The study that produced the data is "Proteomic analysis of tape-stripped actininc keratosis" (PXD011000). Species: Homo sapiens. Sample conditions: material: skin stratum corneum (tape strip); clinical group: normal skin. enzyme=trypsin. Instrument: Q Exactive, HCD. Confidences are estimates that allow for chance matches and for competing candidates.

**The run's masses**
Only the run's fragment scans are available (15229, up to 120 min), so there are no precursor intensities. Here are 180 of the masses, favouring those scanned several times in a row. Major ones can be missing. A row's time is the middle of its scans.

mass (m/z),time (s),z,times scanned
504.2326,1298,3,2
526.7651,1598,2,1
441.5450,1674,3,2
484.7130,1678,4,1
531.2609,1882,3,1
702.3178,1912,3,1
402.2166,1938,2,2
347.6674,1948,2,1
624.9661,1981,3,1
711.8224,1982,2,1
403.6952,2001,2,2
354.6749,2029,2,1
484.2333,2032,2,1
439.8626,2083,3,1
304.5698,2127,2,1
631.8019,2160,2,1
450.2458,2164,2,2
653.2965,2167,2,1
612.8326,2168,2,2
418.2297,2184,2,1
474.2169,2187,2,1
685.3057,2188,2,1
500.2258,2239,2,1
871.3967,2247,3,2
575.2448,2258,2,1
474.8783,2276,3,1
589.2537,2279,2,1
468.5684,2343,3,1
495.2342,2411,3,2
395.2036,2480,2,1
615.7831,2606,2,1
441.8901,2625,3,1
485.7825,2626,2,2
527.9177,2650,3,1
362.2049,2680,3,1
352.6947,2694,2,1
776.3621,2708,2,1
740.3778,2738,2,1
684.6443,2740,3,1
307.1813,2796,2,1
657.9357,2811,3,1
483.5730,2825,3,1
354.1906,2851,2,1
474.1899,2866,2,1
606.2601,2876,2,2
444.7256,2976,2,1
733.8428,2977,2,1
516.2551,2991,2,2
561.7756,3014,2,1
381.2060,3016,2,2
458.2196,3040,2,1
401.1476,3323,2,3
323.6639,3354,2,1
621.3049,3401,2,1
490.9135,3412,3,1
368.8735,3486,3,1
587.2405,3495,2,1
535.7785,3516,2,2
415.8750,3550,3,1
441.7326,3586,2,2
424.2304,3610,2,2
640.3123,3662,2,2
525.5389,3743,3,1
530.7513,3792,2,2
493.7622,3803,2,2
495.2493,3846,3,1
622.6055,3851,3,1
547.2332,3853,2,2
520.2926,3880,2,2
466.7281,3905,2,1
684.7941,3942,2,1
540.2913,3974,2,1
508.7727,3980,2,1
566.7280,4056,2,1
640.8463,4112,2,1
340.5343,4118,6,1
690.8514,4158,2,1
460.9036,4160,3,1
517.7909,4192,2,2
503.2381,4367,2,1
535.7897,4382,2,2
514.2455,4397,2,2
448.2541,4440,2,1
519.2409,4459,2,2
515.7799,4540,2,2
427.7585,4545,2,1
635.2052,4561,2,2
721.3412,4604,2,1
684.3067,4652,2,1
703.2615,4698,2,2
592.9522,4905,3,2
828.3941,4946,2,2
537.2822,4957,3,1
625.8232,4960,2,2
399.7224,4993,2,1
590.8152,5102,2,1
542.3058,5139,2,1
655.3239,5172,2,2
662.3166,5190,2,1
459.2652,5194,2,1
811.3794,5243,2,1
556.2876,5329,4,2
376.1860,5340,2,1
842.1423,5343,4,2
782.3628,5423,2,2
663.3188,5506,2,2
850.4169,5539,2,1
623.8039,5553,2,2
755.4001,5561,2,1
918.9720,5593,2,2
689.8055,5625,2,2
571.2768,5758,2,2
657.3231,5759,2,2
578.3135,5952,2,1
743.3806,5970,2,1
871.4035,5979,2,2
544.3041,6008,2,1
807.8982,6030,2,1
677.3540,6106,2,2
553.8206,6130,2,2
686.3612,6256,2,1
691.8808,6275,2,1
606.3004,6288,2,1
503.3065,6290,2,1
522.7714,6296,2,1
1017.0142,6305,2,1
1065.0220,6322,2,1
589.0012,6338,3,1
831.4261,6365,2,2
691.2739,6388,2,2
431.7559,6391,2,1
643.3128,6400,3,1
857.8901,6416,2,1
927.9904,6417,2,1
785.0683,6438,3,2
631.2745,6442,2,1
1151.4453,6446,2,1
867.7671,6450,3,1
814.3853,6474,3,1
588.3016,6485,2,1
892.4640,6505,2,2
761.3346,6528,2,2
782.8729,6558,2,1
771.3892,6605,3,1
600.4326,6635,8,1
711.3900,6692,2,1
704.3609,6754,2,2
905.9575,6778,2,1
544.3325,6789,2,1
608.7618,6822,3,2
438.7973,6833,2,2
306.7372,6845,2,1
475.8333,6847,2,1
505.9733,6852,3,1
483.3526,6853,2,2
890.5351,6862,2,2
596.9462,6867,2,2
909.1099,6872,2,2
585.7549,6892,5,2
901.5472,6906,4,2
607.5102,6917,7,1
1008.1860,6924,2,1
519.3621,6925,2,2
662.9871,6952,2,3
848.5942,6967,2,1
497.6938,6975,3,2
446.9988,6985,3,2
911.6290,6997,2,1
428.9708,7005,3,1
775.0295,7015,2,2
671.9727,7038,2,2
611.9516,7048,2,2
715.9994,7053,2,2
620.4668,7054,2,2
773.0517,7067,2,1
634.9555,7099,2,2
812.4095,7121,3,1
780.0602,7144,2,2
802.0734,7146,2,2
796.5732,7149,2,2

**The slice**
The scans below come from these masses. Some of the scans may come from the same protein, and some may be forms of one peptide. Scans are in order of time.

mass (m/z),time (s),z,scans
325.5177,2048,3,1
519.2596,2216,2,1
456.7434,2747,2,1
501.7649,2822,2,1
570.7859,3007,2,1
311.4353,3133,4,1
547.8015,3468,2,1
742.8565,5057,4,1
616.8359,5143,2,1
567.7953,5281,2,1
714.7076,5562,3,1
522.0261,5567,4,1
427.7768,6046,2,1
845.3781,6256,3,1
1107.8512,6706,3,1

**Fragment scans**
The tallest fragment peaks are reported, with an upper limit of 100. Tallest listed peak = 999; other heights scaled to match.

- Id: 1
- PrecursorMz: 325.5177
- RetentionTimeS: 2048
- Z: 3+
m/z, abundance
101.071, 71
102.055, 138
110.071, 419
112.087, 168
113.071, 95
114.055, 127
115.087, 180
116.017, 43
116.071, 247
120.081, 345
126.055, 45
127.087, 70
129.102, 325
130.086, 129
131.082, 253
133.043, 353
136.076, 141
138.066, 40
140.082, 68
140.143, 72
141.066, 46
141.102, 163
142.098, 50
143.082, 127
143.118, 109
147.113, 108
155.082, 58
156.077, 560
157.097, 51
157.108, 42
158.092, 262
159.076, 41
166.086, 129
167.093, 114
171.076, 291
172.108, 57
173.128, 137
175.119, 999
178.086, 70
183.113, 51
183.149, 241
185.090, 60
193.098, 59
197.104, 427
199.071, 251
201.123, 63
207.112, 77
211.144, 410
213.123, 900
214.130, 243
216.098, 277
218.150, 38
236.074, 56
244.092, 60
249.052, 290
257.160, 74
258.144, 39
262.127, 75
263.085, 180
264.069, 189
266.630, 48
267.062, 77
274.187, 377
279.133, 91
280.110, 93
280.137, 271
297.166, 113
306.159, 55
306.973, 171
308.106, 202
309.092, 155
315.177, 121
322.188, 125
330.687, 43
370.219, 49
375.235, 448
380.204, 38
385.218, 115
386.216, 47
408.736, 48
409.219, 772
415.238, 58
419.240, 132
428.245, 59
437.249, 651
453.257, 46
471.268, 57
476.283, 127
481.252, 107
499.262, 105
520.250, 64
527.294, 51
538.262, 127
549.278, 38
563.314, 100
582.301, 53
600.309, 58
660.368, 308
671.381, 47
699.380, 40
Sequence: TGRPSTTVR (0.99)
Source protein: Desmoglein-1 (DSG1, Q02413)
Labelled peaks: 112.087 [immonium R-NH3], 131.082 [a2], 141.066 [b2-H2O], 157.108 [y1-H2O], 158.092 [b3(2+)], 159.076 [b2], 175.119 [y1], 257.160 [y2-NH3], 274.187 [y2], 297.166 [b3-H2O], 315.177 [b3], 330.687 [y6(2+)], 375.235 [y3], 408.736 [y7(2+)], 428.245 [y8-H2O(2+)], 437.249 [y8(2+)], 471.268 [a5], 476.283 [y4], 481.252 [b5-H2O], 499.262 [b5], 563.314 [y5], 582.301 [b6-H2O], 600.309 [b6], 660.368 [y6]

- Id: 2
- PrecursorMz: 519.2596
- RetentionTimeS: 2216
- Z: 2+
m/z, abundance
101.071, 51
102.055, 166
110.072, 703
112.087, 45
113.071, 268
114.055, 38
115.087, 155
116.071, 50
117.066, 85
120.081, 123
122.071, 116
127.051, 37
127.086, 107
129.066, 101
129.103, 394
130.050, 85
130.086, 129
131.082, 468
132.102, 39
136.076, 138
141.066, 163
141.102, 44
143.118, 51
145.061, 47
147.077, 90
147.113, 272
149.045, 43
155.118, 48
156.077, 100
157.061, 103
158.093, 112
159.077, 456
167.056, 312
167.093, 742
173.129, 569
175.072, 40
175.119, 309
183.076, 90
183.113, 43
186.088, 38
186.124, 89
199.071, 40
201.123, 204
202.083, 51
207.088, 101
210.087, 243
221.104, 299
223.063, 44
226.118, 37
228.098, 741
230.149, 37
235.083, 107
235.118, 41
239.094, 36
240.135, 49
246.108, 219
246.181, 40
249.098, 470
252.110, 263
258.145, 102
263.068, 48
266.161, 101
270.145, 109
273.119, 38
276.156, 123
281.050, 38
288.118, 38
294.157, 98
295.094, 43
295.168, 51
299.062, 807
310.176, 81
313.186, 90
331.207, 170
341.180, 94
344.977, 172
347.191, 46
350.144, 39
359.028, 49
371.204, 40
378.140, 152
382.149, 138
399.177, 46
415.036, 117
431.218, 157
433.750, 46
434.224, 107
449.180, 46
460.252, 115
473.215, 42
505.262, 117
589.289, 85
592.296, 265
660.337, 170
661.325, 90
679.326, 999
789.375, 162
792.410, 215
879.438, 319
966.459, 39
Sequence: ASSLSSASAEK (0.99)
Source protein: Interleukin-37 (IL37, Q9NZH6)
Labelled peaks: 102.055 [immonium E], 129.103 [y1-H2O], 130.086 [y1-NH3], 131.082 [a2], 141.066 [b2-H2O], 147.113 [y1], 159.077 [b2], 228.098 [b3-H2O], 246.108 [b3], 258.145 [y2-H2O], 276.156 [y2], 288.118 [int(SAE)], 341.180 [b4-H2O], 347.191 [y3], 431.218 [y9-H2O(2+)], 434.224 [y4], 505.262 [y5], 592.296 [y6], 679.326 [y7], 792.410 [y8], 879.438 [y9]

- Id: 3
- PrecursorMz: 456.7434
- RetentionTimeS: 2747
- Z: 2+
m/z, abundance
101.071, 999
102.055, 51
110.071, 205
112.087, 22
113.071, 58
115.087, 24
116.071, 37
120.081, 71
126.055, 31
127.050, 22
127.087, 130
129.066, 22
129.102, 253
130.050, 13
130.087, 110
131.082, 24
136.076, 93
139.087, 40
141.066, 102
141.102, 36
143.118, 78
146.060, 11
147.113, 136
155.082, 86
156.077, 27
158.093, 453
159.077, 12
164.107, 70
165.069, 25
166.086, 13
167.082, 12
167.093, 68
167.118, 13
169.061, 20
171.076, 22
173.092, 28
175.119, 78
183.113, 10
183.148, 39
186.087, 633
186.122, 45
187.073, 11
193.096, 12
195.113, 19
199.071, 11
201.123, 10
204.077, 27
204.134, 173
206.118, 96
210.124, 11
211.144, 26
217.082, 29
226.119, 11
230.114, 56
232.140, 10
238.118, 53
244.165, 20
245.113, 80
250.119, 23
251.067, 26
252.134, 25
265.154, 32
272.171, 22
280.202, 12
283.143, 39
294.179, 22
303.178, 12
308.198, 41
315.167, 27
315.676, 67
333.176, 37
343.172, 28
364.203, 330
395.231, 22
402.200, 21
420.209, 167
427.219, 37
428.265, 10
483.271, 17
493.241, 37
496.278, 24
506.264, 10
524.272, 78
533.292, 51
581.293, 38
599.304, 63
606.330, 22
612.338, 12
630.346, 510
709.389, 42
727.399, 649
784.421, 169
Sequence: unknown

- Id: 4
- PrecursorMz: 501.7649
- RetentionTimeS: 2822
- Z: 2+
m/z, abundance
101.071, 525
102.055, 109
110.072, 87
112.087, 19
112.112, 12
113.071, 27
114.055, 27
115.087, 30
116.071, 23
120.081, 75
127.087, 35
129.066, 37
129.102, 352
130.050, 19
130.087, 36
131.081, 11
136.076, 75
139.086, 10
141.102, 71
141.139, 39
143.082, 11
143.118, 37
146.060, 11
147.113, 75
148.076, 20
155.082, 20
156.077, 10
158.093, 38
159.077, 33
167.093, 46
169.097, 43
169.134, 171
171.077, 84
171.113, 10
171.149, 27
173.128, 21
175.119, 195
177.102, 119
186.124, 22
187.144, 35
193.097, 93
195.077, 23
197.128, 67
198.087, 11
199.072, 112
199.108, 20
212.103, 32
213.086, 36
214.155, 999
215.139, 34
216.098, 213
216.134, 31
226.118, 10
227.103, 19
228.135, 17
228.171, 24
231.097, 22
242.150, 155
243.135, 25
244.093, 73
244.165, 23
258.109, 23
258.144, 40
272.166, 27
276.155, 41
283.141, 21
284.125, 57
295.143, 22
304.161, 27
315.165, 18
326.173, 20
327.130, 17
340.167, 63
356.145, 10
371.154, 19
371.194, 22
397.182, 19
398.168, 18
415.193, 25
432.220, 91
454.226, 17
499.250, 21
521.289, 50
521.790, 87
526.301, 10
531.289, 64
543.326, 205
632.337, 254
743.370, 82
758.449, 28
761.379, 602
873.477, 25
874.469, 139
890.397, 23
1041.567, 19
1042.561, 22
Sequence: [Carbamidomethyl]-ALETVQER (0.85)
Source protein: Gasdermin-A (GSDMA, Q96QA5)
Labelled peaks: 101.071 [a1], 102.055 [immonium E], 112.087 [immonium R-NH3], 129.066 [b1], 158.093 [y1-NH3], 175.119 [y1], 213.086 [int(ET-H2O)], 214.155 [a2], 215.139 [int(LE-CO)], 228.135 [int(VQ)], 231.097 [int(ET)], 242.150 [b2], 243.135 [int(LE)], 258.109 [int(QE)], 304.161 [y2], 371.194 [b3], 415.193 [y3-NH3], 432.220 [y3], 454.226 [b4-H2O], 531.289 [y4], 632.337 [y5], 743.370 [y6-H2O], 761.379 [y6], 874.469 [y7]

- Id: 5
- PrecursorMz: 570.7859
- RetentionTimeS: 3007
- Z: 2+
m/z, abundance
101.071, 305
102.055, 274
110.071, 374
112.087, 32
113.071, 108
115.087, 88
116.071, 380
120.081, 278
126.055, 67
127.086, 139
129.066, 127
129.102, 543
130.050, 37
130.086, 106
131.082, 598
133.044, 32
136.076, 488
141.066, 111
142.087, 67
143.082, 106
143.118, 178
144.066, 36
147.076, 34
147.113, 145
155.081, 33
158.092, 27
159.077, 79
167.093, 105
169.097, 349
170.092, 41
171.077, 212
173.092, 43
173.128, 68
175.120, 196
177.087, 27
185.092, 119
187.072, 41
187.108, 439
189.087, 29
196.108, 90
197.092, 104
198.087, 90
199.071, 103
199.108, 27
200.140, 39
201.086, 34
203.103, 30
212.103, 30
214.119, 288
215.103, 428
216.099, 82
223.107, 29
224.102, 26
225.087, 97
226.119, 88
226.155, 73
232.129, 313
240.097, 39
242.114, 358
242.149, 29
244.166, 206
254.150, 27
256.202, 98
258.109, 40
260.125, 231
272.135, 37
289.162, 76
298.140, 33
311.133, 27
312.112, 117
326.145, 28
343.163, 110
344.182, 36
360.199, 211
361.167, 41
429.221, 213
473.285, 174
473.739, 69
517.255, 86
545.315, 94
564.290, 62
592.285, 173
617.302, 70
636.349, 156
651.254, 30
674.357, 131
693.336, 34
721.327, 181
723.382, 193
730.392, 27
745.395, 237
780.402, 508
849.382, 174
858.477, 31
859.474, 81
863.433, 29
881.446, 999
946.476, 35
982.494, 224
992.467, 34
Sequence: [Carbamidomethyl]-TTTGSYIANR (0.85)
Source protein: Proteasome subunit beta type-6 (PSMB6, P28072)
Labelled peaks: 112.087 [immonium R-NH3], 131.082 [a1], 136.076 [immonium Y], 158.092 [y1-NH3], 159.077 [b1], 175.120 [y1], 232.129 [a2], 242.114 [b2-H2O], 260.125 [b2], 272.135 [y2-NH3], 289.162 [y2], 343.163 [b3-H2O], 360.199 [y3], 473.285 [y4], 636.349 [y5], 723.382 [y6], 780.402 [y7], 863.433 [y8-H2O], 881.446 [y8], 982.494 [y9]

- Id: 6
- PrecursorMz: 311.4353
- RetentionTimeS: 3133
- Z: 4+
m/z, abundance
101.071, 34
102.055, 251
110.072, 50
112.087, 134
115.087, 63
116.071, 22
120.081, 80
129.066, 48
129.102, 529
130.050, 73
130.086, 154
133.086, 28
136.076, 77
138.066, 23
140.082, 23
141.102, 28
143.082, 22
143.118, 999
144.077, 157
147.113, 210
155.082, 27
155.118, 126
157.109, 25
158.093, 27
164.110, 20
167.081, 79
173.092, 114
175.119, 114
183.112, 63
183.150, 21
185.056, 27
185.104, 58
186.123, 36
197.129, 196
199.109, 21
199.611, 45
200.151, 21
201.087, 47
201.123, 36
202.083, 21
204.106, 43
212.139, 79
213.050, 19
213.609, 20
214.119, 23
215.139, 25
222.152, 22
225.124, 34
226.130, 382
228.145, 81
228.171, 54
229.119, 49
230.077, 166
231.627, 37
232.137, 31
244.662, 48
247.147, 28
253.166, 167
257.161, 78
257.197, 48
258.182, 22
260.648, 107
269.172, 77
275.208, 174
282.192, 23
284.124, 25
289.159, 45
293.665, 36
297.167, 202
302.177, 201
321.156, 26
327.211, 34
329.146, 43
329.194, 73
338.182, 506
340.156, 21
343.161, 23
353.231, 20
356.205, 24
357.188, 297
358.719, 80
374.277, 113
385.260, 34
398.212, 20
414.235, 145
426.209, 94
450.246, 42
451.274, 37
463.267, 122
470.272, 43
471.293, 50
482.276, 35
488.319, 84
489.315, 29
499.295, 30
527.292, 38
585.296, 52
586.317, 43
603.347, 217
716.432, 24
Sequence: [Carbamidomethyl]-LRAEIDNVKK (0.65)
Source protein: Keratin, type II cytoskeletal 5 (KRT5, P13647) (or a close relative), if the peptide is right
Labelled peaks: 102.055 [immonium E], 112.087 [immonium R-NH3], 129.102 [y1-H2O], 130.086 [y1-NH3], 143.118 [a1], 147.113 [y1], 164.110 [b2(2+)], 244.662 [y4(2+)], 257.197 [y2-H2O], 258.182 [y2-NH3], 275.208 [y2], 293.665 [y5-NH3(2+)], 302.177 [y5(2+)], 327.211 [b2], 329.146 [int(DNV)], 343.161 [int(IDN)], 357.188 [int(RAE)], 358.719 [y6(2+)], 374.277 [y3], 414.235 [y7-H2O(2+)], 450.246 [y8-NH3(2+)], 470.272 [int(RAEI)], 471.293 [y4-NH3], 488.319 [y4], 527.292 [b4], 586.317 [y5-NH3], 603.347 [y5], 716.432 [y6]

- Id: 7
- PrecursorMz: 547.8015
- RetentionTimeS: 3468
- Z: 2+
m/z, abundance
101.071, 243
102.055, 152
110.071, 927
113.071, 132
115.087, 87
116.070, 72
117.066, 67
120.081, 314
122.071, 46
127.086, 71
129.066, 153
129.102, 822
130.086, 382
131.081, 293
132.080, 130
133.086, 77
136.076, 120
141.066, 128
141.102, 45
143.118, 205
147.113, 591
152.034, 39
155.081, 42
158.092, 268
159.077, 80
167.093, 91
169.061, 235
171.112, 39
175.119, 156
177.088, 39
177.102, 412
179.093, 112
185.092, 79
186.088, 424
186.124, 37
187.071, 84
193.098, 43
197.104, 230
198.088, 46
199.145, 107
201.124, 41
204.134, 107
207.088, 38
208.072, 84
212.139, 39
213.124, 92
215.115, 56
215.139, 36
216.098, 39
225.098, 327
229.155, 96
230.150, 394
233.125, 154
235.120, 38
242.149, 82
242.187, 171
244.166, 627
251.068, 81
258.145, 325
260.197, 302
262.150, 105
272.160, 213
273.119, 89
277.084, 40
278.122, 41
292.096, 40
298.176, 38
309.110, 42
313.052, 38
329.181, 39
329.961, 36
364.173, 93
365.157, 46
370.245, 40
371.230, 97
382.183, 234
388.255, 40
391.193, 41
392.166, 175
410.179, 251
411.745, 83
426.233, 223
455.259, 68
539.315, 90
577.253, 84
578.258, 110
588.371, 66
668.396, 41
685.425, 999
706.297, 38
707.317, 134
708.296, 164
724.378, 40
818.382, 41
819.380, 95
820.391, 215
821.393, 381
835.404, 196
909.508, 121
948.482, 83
Sequence: GQSHPSLQLK (0.99)
Source protein: Interleukin-37 (IL37, Q9NZH6)
Labelled peaks: 101.071 [immonium Q], 110.071 [immonium H], 129.102 [y1-H2O], 130.086 [y1-NH3], 147.113 [y1], 158.092 [a2], 169.061 [b2-NH3], 186.088 [b2], 242.187 [y2-H2O], 260.197 [y2], 273.119 [b3], 298.176 [int(PSL)], 329.181 [int(SLQ)], 370.245 [y3-H2O], 371.230 [y3-NH3], 382.183 [a4], 388.255 [y3], 392.166 [b4-H2O], 410.179 [b4], 411.745 [y7(2+)], 426.233 [int(PSLQ)], 455.259 [y8(2+)], 539.315 [int(PSLQL)], 588.371 [y5], 668.396 [y6-NH3], 685.425 [y6], 818.382 [b8-NH3], 835.404 [b8], 909.508 [y8], 948.482 [b9]

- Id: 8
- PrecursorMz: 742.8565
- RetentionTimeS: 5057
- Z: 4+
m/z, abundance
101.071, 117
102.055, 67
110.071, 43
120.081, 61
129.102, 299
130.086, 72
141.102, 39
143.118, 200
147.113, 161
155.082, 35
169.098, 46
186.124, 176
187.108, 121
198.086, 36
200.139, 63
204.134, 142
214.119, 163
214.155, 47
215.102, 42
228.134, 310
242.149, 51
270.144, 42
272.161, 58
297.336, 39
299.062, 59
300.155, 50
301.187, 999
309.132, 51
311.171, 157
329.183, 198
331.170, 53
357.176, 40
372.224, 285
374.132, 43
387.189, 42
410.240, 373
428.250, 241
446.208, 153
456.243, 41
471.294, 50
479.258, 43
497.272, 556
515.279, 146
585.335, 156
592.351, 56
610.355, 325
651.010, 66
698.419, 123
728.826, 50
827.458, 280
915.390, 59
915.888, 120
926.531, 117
Sequence: [Carbamidomethyl]-NHKEEM[Oxidation]SQLTGQNSGDVNVEINVAPGK (0.30); else NH[Carbamidomethyl]KEEM[Oxidation]SQLTGQNSGDVNVEINVAPGK (0.10)
Source protein: Keratin, type I cytoskeletal 9 (KRT9, P35527) (or a close relative), if the peptide is right
Labelled peaks, taking the likeliest candidate: 101.071 [immonium Q], 102.055 [immonium E], 110.071 [immonium H], 129.102 [y1-H2O], 130.086 [y1-NH3], 147.113 [y1], 186.124 [y2-H2O], 187.108 [y2-NH3], 204.134 [y2], 272.161 [int(LTG)], 301.187 [y3], 309.132 [b2], 311.171 [int(SQL-H2O)], 329.183 [int(SQL)], 357.176 [int(EIN)], 372.224 [y4], 374.132 [int(NSGD)], 387.189 [int(KEE)], 456.243 [int(NVEI)], 471.294 [y5], 585.335 [y6], 698.419 [y7], 728.826 [b12(2+)], 827.458 [y8], 915.390 [b16(2+)], 915.888 [b16(2+) iso1], 926.531 [y9]

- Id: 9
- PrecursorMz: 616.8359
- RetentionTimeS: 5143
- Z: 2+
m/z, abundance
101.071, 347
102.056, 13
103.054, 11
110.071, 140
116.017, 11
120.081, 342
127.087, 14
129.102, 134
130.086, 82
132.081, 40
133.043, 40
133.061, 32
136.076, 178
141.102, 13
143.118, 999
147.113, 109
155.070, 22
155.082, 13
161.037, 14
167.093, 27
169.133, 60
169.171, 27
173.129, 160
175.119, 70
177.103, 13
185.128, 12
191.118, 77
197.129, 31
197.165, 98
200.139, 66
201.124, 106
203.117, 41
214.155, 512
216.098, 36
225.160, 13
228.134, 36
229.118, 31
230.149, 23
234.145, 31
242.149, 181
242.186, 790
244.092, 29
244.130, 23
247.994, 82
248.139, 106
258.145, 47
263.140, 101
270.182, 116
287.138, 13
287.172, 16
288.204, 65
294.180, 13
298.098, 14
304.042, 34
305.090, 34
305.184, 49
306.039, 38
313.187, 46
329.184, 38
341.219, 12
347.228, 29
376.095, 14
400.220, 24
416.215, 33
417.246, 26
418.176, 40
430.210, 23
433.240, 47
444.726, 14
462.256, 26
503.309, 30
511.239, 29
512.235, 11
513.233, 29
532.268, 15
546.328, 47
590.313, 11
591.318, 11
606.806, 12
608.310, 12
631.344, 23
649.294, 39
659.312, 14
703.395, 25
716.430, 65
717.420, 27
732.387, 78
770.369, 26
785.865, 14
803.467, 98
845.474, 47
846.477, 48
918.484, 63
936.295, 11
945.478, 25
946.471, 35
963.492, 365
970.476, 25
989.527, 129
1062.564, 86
Sequence: [Carbamidomethyl]-LVC[Carbamidomethyl]SGLLQASK (0.85)
Source protein: Prenylcysteine oxidase 1 (PCYOX1, Q9UHG3)
Labelled peaks: 101.071 [immonium Q], 129.102 [y1-H2O], 130.086 [y1-NH3], 133.043 [immonium C(cam)], 143.118 [a1], 147.113 [y1], 234.145 [y2], 242.186 [a2], 258.145 [int(SGL)], 270.182 [b2], 287.138 [int(QAS)], 287.172 [y3-H2O], 305.090 [int(C[Carbamidomethyl]SG)], 305.184 [y3], 313.187 [int(LQA)], 400.220 [int(LQAS)], 416.215 [y4-NH3], 418.176 [int(C[Carbamidomethyl]SGL)], 430.210 [b3], 433.240 [y4], 546.328 [y5], 716.430 [y7], 803.467 [y8], 945.478 [y9-H2O], 946.471 [y9-NH3], 963.492 [y9], 1062.564 [y10]

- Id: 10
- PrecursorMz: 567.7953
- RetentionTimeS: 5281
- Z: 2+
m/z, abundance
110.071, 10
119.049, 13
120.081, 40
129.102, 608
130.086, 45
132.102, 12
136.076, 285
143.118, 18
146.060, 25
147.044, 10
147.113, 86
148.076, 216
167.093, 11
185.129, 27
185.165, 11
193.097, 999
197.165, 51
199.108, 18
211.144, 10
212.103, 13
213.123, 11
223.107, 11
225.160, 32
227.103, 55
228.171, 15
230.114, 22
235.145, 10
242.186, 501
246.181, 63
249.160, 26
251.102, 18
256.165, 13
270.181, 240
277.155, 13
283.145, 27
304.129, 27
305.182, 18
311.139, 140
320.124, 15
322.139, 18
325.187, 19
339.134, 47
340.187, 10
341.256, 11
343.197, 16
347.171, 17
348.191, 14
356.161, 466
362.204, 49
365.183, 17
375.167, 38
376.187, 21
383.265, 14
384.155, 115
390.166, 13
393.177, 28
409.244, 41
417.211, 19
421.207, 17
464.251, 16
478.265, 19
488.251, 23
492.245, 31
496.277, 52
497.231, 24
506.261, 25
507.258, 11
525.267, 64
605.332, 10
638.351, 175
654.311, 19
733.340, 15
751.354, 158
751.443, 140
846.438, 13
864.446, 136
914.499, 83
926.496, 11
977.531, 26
Sequence: [Carbamidomethyl]-YYIAASYVK (0.75)
Source protein: Gamma-glutamyl hydrolase (GGH, Q92820), if the peptide is right
Labelled peaks: 129.102 [y1-H2O], 130.086 [y1-NH3], 136.076 [immonium Y], 147.113 [y1], 185.129 [int(IA)], 193.097 [a1], 212.103 [int(AAS-H2O)], 223.107 [int(SY-CO)], 228.171 [y2-H2O], 230.114 [int(AAS)], 246.181 [y2], 249.160 [int(YI-CO)], 251.102 [int(SY)], 256.165 [int(IAA)], 277.155 [int(YI)], 304.129 [int(ASY-H2O)], 322.139 [int(ASY)], 343.197 [int(IAAS)], 348.191 [int(YIA)], 356.161 [a2], 384.155 [b2], 393.177 [int(AASY)], 409.244 [y3], 421.207 [int(ASYV)], 478.265 [y4-H2O], 496.277 [y4], 638.351 [y6], 914.499 [y8]

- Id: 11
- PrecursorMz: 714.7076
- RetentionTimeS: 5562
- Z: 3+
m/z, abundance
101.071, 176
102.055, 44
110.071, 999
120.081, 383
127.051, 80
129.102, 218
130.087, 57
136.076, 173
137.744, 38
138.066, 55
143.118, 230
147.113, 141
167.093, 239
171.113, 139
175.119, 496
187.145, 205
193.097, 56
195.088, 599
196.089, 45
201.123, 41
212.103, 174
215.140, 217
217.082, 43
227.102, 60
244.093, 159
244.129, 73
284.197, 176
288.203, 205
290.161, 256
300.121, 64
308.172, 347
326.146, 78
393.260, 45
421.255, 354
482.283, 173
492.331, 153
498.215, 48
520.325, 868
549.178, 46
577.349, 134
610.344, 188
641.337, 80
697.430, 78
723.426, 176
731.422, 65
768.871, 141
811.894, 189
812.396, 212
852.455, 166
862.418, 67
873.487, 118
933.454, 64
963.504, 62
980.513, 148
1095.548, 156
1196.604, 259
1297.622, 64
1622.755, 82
Sequence: HGLLVPNNTTDQELQH[Carbamidomethyl]IR (0.90)
Source protein: Eukaryotic translation initiation factor 6 (EIF6, P56537)
Labelled peaks: 101.071 [immonium Q], 102.055 [immonium E], 110.071 [immonium H], 143.118 [int(GL-CO)], 167.093 [a2], 171.113 [int(GL)], 175.119 [y1], 195.088 [b2], 196.089 [b2 iso1], 212.103 [int(PN)], 217.082 [int(TD)], 244.093 [int(DQ)], 284.197 [int(GLL)], 288.203 [y2], 290.161 [b3-H2O], 308.172 [b3], 326.146 [int(PNN)], 393.260 [a4], 421.255 [b4], 482.283 [y3], 492.331 [a5], 520.325 [b5], 610.344 [y4], 723.426 [y5], 731.422 [b7], 811.894 [y13(2+)], 812.396 [y13(2+) iso1], 963.504 [y7-NH3], 1095.548 [y8], 1196.604 [y9]

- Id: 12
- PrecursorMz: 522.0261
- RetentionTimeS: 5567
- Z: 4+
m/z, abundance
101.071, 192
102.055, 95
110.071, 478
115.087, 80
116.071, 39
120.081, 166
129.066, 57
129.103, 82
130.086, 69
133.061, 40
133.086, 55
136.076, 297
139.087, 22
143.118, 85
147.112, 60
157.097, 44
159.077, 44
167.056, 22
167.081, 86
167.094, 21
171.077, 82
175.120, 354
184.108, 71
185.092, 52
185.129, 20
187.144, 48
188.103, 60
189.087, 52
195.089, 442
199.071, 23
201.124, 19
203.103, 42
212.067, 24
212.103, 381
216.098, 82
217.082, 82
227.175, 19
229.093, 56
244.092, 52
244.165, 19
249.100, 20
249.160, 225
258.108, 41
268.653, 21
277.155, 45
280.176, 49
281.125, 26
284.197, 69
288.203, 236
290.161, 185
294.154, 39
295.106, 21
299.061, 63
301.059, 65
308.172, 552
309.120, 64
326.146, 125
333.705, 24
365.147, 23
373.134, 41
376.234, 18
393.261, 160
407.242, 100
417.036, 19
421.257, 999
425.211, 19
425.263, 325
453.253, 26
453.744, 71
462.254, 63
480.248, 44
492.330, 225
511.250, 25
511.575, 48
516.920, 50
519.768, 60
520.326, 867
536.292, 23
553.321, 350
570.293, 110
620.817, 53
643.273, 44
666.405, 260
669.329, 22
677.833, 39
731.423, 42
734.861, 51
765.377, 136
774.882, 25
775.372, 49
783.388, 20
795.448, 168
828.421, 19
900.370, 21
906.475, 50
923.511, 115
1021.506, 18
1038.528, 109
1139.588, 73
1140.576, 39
Compared with scan 11, this peptide measures about 57.03 Da lighter. The peaks in common include scan 11's b2, b3, b4, b5, b7, y1 and y2. Moved by the same mass: that scan's y3 to 425.263, y4 to 553.321, y5 to 666.405, y8 to 1038.528, y9 to 1139.588.
Sequence: HGLLVPNNTTDQELQHIR (0.99)
Source protein: Eukaryotic translation initiation factor 6 (EIF6, P56537)
Labelled peaks: 101.071 [immonium Q], 102.055 [immonium E], 110.071 [immonium H], 167.094 [a2], 175.120 [y1], 184.108 [int(PN-CO)], 185.092 [int(TT-H2O)], 188.103 [int(NT-CO)], 189.087 [int(TD-CO)], 195.089 [b2], 199.071 [int(TD-H2O)], 203.103 [int(TT)], 212.103 [int(PN)], 216.098 [int(NT)], 217.082 [int(TD)], 227.175 [int(LL)], 229.093 [int(NN)], 244.092 [int(DQ)], 258.108 [int(QE)], 268.653 [y4-NH3(2+)], 280.176 [a3], 284.197 [int(GLL)], 288.203 [y2], 290.161 [b3-H2O], 308.172 [b3], 326.146 [int(PNN)], 333.705 [y5(2+)], 373.134 [int(DQE)], 393.261 [a4], 421.257 [b4], 425.263 [y3], 453.253 [y7-H2O(2+)], 453.744 [y7-NH3(2+)], 462.254 [y7(2+)], 492.330 [a5], 511.250 [y8-NH3(2+)], 519.768 [y8(2+)], 520.326 [b5], 536.292 [y4-NH3], 553.321 [y4], 570.293 [y9(2+)], 620.817 [y10(2+)], 643.273 [int(PNNTTD)], 666.405 [y5], 669.329 [y11-NH3(2+)], 677.833 [y11(2+)], 731.423 [b7], 734.861 [y12(2+)], 774.882 [y13-NH3(2+)], 783.388 [y13(2+)], 795.448 [y6], 906.475 [y7-NH3], 923.511 [y7], 1021.506 [y8-NH3], 1038.528 [y8], 1139.588 [y9]

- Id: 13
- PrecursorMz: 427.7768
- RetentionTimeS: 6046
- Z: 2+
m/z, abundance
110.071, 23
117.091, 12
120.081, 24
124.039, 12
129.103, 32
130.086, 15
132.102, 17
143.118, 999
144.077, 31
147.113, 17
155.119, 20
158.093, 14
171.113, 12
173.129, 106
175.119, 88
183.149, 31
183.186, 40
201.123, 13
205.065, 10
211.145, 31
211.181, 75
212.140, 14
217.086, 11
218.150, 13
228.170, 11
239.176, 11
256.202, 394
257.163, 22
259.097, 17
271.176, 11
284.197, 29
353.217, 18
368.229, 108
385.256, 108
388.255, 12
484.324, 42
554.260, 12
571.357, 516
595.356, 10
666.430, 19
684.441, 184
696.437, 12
Sequence: [Carbamidomethyl]-LLSVPLR (0.85)
Source protein: Apoptosis-associated speck-like protein containing a CARD (PYCARD, Q9ULZ3)
Labelled peaks: 143.118 [a1], 158.093 [y1-NH3], 171.113 [b1], 173.129 [int(LS-CO)], 175.119 [y1], 183.149 [int(PL-CO)], 201.123 [int(LS)], 211.145 [int(PL)], 256.202 [a2], 271.176 [y2-NH3], 284.197 [b2], 353.217 [b3-H2O], 368.229 [y3-NH3], 385.256 [y3], 484.324 [y4], 571.357 [y5], 666.430 [y6-H2O], 684.441 [y6]

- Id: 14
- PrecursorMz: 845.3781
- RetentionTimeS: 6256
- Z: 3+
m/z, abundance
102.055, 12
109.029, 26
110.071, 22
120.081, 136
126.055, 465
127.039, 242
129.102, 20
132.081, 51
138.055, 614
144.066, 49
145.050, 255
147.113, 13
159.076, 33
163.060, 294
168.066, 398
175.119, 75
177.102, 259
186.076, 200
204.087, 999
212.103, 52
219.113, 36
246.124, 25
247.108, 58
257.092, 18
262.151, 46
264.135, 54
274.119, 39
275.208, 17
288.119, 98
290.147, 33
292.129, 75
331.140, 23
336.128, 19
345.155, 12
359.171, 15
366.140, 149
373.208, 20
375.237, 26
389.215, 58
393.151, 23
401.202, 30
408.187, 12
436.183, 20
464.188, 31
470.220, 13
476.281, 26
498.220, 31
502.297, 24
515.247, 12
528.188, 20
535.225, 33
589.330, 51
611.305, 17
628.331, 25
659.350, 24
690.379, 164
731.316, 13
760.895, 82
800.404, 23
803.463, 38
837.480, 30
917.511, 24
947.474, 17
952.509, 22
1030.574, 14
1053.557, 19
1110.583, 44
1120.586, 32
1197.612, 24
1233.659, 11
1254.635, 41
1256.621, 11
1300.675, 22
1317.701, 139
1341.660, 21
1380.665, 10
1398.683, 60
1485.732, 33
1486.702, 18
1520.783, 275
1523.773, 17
Sequence: TGEIN[Glycan:HexNAc2Hex5]ITSIVDR (0.90)
Source protein: Desmoglein-1 (DSG1, Q02413)
Labelled peaks: 102.055 [immonium E], 138.055 [HexNAc fragment oxonium], 144.066 [HexNAc fragment oxonium], 159.076 [b2], 168.066 [HexNAc-2H2O oxonium], 175.119 [y1], 186.076 [HexNAc-H2O oxonium], 204.087 [HexNAc oxonium], 288.119 [b3], 290.147 [y2], 366.140 [HexHexNAc oxonium], 373.208 [a4], 389.215 [y3], 401.202 [b4], 498.220 [b5-NH3], 502.297 [y4], 515.247 [b5], 528.188 [Hex2HexNAc oxonium], 589.330 [y5], 611.305 [b6-NH3], 628.331 [b6], 659.350 [Y0(2+)], 690.379 [y6], 760.895 [Y1(2+)], 803.463 [y7], 917.511 [y8], 1317.701 [Y0], 1520.783 [Y1]

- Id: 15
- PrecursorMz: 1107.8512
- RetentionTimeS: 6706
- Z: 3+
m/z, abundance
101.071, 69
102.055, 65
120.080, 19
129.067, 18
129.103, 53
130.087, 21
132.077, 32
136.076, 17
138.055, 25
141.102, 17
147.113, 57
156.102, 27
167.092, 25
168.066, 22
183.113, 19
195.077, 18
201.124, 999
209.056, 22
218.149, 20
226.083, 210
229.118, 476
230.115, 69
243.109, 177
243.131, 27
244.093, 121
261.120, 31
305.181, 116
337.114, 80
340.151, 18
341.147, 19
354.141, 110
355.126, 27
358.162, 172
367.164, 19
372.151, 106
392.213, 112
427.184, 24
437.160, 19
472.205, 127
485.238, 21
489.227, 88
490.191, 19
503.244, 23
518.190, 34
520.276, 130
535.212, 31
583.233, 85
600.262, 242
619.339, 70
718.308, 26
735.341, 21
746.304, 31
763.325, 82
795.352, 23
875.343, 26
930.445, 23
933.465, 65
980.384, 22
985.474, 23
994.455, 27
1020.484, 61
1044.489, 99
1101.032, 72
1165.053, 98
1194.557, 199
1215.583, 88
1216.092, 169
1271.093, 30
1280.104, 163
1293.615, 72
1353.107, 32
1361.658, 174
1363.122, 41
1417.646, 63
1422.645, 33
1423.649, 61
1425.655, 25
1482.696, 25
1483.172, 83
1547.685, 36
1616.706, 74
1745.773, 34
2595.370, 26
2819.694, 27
Sequence: DIENQYETQITQIEH[Carbamidomethyl]EVSSSGQEVQSSAK (0.60); else DIENQYETQITQIE[Carbamidomethyl]HEVSSSGQEVQSSAK (0.10)
Source protein: Keratin, type I cytoskeletal 9 (KRT9, P35527) (or a close relative), if the peptide is right
Labelled peaks, taking the likeliest candidate: 101.071 [immonium Q], 102.055 [immonium E], 129.103 [y1-H2O], 130.087 [y1-NH3], 136.076 [immonium Y], 147.113 [y1], 201.124 [a2], 218.149 [y2], 226.083 [int(EN-H2O)], 229.118 [b2], 230.115 [int(TQ)], 243.109 [int(NQ)], 244.093 [int(EN)], 305.181 [y3], 340.151 [b3-H2O], 354.141 [int(ENQ-H2O)], 358.162 [b3], 372.151 [int(ENQ)], 392.213 [y4], 472.205 [b4], 503.244 [y5-NH3], 520.276 [y5], 535.212 [int(ENQY)], 583.233 [b5-NH3], 600.262 [b5], 619.339 [y6], 746.304 [b6-NH3], 763.325 [b6], 875.343 [b7-NH3], 933.465 [y9], 985.474 [y18-NH3(2+)], 1020.484 [y10], 1044.489 [y19(2+)], 1101.032 [y20(2+)], 1165.053 [y21(2+)], 1194.557 [y12], 1215.583 [y22(2+)], 1216.092 [y22(2+) iso1], 1271.093 [y23-H2O(2+)], 1280.104 [y23(2+)], 1293.615 [y13], 1353.107 [y24-NH3(2+)], 1361.658 [y24(2+)], 1422.645 [y14], 1425.655 [y25(2+)], 1482.696 [y26(2+)], 1745.773 [y16]

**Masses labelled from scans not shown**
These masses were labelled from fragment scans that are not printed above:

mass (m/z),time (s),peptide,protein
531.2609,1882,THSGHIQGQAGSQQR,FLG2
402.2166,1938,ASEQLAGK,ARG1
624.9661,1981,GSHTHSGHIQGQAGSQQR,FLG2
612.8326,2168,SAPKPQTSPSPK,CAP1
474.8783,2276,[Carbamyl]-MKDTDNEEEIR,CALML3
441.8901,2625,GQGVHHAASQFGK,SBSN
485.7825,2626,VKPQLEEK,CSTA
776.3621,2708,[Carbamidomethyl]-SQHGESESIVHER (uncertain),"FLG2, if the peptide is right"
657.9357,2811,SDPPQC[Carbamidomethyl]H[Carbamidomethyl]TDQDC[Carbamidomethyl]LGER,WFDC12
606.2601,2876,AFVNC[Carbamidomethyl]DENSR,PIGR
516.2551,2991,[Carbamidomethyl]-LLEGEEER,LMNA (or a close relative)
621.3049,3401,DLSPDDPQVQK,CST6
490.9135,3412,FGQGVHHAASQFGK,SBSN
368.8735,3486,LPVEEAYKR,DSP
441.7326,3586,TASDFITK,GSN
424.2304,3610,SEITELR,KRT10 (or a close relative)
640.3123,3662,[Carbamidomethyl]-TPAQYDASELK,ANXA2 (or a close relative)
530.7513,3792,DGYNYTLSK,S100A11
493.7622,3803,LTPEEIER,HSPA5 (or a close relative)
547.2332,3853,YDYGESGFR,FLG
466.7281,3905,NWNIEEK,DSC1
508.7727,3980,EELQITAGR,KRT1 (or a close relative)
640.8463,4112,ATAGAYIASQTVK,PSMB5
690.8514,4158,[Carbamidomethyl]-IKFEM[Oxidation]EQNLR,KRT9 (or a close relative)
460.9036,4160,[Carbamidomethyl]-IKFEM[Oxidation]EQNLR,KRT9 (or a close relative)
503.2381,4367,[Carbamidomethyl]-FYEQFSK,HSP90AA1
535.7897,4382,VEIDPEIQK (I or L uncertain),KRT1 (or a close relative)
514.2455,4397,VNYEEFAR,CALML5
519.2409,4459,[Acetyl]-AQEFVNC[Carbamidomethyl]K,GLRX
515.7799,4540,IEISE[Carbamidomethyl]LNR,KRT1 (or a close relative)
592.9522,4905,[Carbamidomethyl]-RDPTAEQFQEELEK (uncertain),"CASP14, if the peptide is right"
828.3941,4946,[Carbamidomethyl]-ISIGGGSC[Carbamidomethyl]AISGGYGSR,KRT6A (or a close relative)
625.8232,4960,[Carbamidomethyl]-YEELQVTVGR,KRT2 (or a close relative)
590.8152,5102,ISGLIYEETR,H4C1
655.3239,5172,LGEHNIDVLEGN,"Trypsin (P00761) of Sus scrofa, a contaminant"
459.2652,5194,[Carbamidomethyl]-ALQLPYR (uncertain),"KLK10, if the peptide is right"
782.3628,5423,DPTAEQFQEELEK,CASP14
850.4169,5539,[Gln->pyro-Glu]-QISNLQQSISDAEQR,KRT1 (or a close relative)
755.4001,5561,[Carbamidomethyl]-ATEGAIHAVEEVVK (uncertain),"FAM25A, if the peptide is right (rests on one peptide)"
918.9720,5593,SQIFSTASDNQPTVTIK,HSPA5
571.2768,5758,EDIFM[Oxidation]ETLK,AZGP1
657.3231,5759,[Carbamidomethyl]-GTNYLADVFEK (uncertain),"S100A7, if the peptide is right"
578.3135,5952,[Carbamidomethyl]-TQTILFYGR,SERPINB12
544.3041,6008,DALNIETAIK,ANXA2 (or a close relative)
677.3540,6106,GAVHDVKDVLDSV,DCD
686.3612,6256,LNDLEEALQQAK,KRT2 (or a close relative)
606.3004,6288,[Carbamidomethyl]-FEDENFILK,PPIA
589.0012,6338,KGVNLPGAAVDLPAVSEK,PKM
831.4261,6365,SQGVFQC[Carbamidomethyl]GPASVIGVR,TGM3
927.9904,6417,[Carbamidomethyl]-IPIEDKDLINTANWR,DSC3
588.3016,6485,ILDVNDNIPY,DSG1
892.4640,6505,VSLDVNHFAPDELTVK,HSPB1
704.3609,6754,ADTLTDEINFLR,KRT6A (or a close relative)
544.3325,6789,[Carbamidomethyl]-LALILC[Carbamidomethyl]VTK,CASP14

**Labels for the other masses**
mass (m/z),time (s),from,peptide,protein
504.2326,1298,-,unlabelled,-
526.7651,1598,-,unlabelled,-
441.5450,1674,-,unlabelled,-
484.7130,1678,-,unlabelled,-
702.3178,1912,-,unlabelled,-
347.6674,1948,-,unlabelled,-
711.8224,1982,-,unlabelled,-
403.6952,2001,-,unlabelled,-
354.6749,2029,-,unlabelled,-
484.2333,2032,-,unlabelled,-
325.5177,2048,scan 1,TGRPSTTVR,DSG1
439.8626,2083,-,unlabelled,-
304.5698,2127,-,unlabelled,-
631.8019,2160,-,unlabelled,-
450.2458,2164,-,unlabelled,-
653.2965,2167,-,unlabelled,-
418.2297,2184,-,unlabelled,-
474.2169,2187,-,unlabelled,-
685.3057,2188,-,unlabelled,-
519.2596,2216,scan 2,ASSLSSASAEK,IL37
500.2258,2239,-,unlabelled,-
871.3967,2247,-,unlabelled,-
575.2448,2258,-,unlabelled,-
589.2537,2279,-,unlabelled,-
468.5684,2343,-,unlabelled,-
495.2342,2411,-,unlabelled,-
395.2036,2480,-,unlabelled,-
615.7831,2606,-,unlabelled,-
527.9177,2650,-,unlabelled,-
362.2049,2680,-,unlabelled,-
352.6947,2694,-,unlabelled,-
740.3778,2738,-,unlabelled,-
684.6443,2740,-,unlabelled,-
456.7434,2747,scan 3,unlabelled,-
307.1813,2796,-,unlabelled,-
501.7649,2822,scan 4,[Carbamidomethyl]-ALETVQER,GSDMA
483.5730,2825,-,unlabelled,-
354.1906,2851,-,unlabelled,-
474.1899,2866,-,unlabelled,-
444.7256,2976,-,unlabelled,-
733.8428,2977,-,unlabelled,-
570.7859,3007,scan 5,[Carbamidomethyl]-TTTGSYIANR,PSMB6
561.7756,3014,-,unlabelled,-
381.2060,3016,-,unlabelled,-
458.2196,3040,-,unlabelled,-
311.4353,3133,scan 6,[Carbamidomethyl]-LRAEIDNVKK (uncertain),"KRT5 (or a close relative), if the peptide is right"
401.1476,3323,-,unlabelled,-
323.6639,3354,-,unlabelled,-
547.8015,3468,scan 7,GQSHPSLQLK,IL37
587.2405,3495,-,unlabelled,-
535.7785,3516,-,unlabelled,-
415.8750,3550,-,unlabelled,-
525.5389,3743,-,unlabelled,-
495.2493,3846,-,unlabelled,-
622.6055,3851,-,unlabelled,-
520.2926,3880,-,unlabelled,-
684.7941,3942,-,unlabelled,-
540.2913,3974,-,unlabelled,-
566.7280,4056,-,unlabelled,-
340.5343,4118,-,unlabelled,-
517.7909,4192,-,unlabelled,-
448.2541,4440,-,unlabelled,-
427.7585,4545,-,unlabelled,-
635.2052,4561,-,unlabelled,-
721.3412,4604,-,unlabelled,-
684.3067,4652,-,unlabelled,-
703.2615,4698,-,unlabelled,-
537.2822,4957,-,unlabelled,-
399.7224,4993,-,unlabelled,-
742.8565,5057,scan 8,[Carbamidomethyl]-NHKEEM[Oxidation]SQLTGQNSGDVNVEINVAPGK (only a guess),"KRT9 (or a close relative), if the peptide is right"
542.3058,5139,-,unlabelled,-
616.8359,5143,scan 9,[Carbamidomethyl]-LVC[Carbamidomethyl]SGLLQASK,PCYOX1
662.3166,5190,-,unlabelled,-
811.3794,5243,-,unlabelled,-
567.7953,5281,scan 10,[Carbamidomethyl]-YYIAASYVK (uncertain),"GGH, if the peptide is right"
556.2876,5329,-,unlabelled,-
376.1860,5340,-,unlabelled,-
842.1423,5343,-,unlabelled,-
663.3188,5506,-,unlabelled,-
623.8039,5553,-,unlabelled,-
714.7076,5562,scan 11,HGLLVPNNTTDQELQH[Carbamidomethyl]IR,EIF6
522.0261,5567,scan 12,HGLLVPNNTTDQELQHIR,EIF6
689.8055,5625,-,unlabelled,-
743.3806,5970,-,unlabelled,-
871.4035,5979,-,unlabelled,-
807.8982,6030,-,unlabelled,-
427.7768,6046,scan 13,[Carbamidomethyl]-LLSVPLR,PYCARD
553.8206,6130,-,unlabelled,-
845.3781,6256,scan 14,TGEIN[Glycan:HexNAc2Hex5]ITSIVDR,DSG1
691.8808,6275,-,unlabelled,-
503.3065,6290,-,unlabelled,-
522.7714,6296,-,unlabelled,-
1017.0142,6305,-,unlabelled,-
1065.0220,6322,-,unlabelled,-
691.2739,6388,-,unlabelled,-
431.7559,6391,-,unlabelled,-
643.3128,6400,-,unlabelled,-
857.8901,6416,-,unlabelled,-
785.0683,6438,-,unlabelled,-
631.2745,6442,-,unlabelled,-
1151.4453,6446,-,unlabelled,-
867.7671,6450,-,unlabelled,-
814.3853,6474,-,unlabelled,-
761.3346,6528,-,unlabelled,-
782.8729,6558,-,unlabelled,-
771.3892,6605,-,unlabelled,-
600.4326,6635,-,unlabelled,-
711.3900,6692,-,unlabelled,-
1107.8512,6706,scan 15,DIENQYETQITQIEH[Carbamidomethyl]EVSSSGQEVQSSAK (uncertain),"KRT9 (or a close relative), if the peptide is right"
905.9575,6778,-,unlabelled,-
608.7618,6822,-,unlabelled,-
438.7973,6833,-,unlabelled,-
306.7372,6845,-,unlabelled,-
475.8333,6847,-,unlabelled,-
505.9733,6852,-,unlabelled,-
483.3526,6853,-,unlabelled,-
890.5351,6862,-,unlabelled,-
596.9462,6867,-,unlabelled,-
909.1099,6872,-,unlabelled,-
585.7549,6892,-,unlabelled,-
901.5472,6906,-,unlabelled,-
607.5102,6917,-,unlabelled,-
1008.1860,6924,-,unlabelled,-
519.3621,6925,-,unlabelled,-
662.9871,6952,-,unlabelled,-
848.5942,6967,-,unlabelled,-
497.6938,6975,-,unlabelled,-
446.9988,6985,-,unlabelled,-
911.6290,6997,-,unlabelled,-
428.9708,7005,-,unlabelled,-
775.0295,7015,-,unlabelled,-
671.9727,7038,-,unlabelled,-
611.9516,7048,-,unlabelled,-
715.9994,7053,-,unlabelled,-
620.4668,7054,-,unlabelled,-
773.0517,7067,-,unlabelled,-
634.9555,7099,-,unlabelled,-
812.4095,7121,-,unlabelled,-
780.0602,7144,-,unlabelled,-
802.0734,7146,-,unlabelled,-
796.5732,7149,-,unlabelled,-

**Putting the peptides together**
- Scans 1 and 14: 2 peptides of Desmoglein-1 (DSG1, Q02413). These scans cover residues 106-117 and 414-422 of its 1049 residues.
- Scans 2 and 7: 2 peptides of Interleukin-37 (IL37, Q9NZH6). These scans cover residues 95-105 and 127-136 of its 218 residues.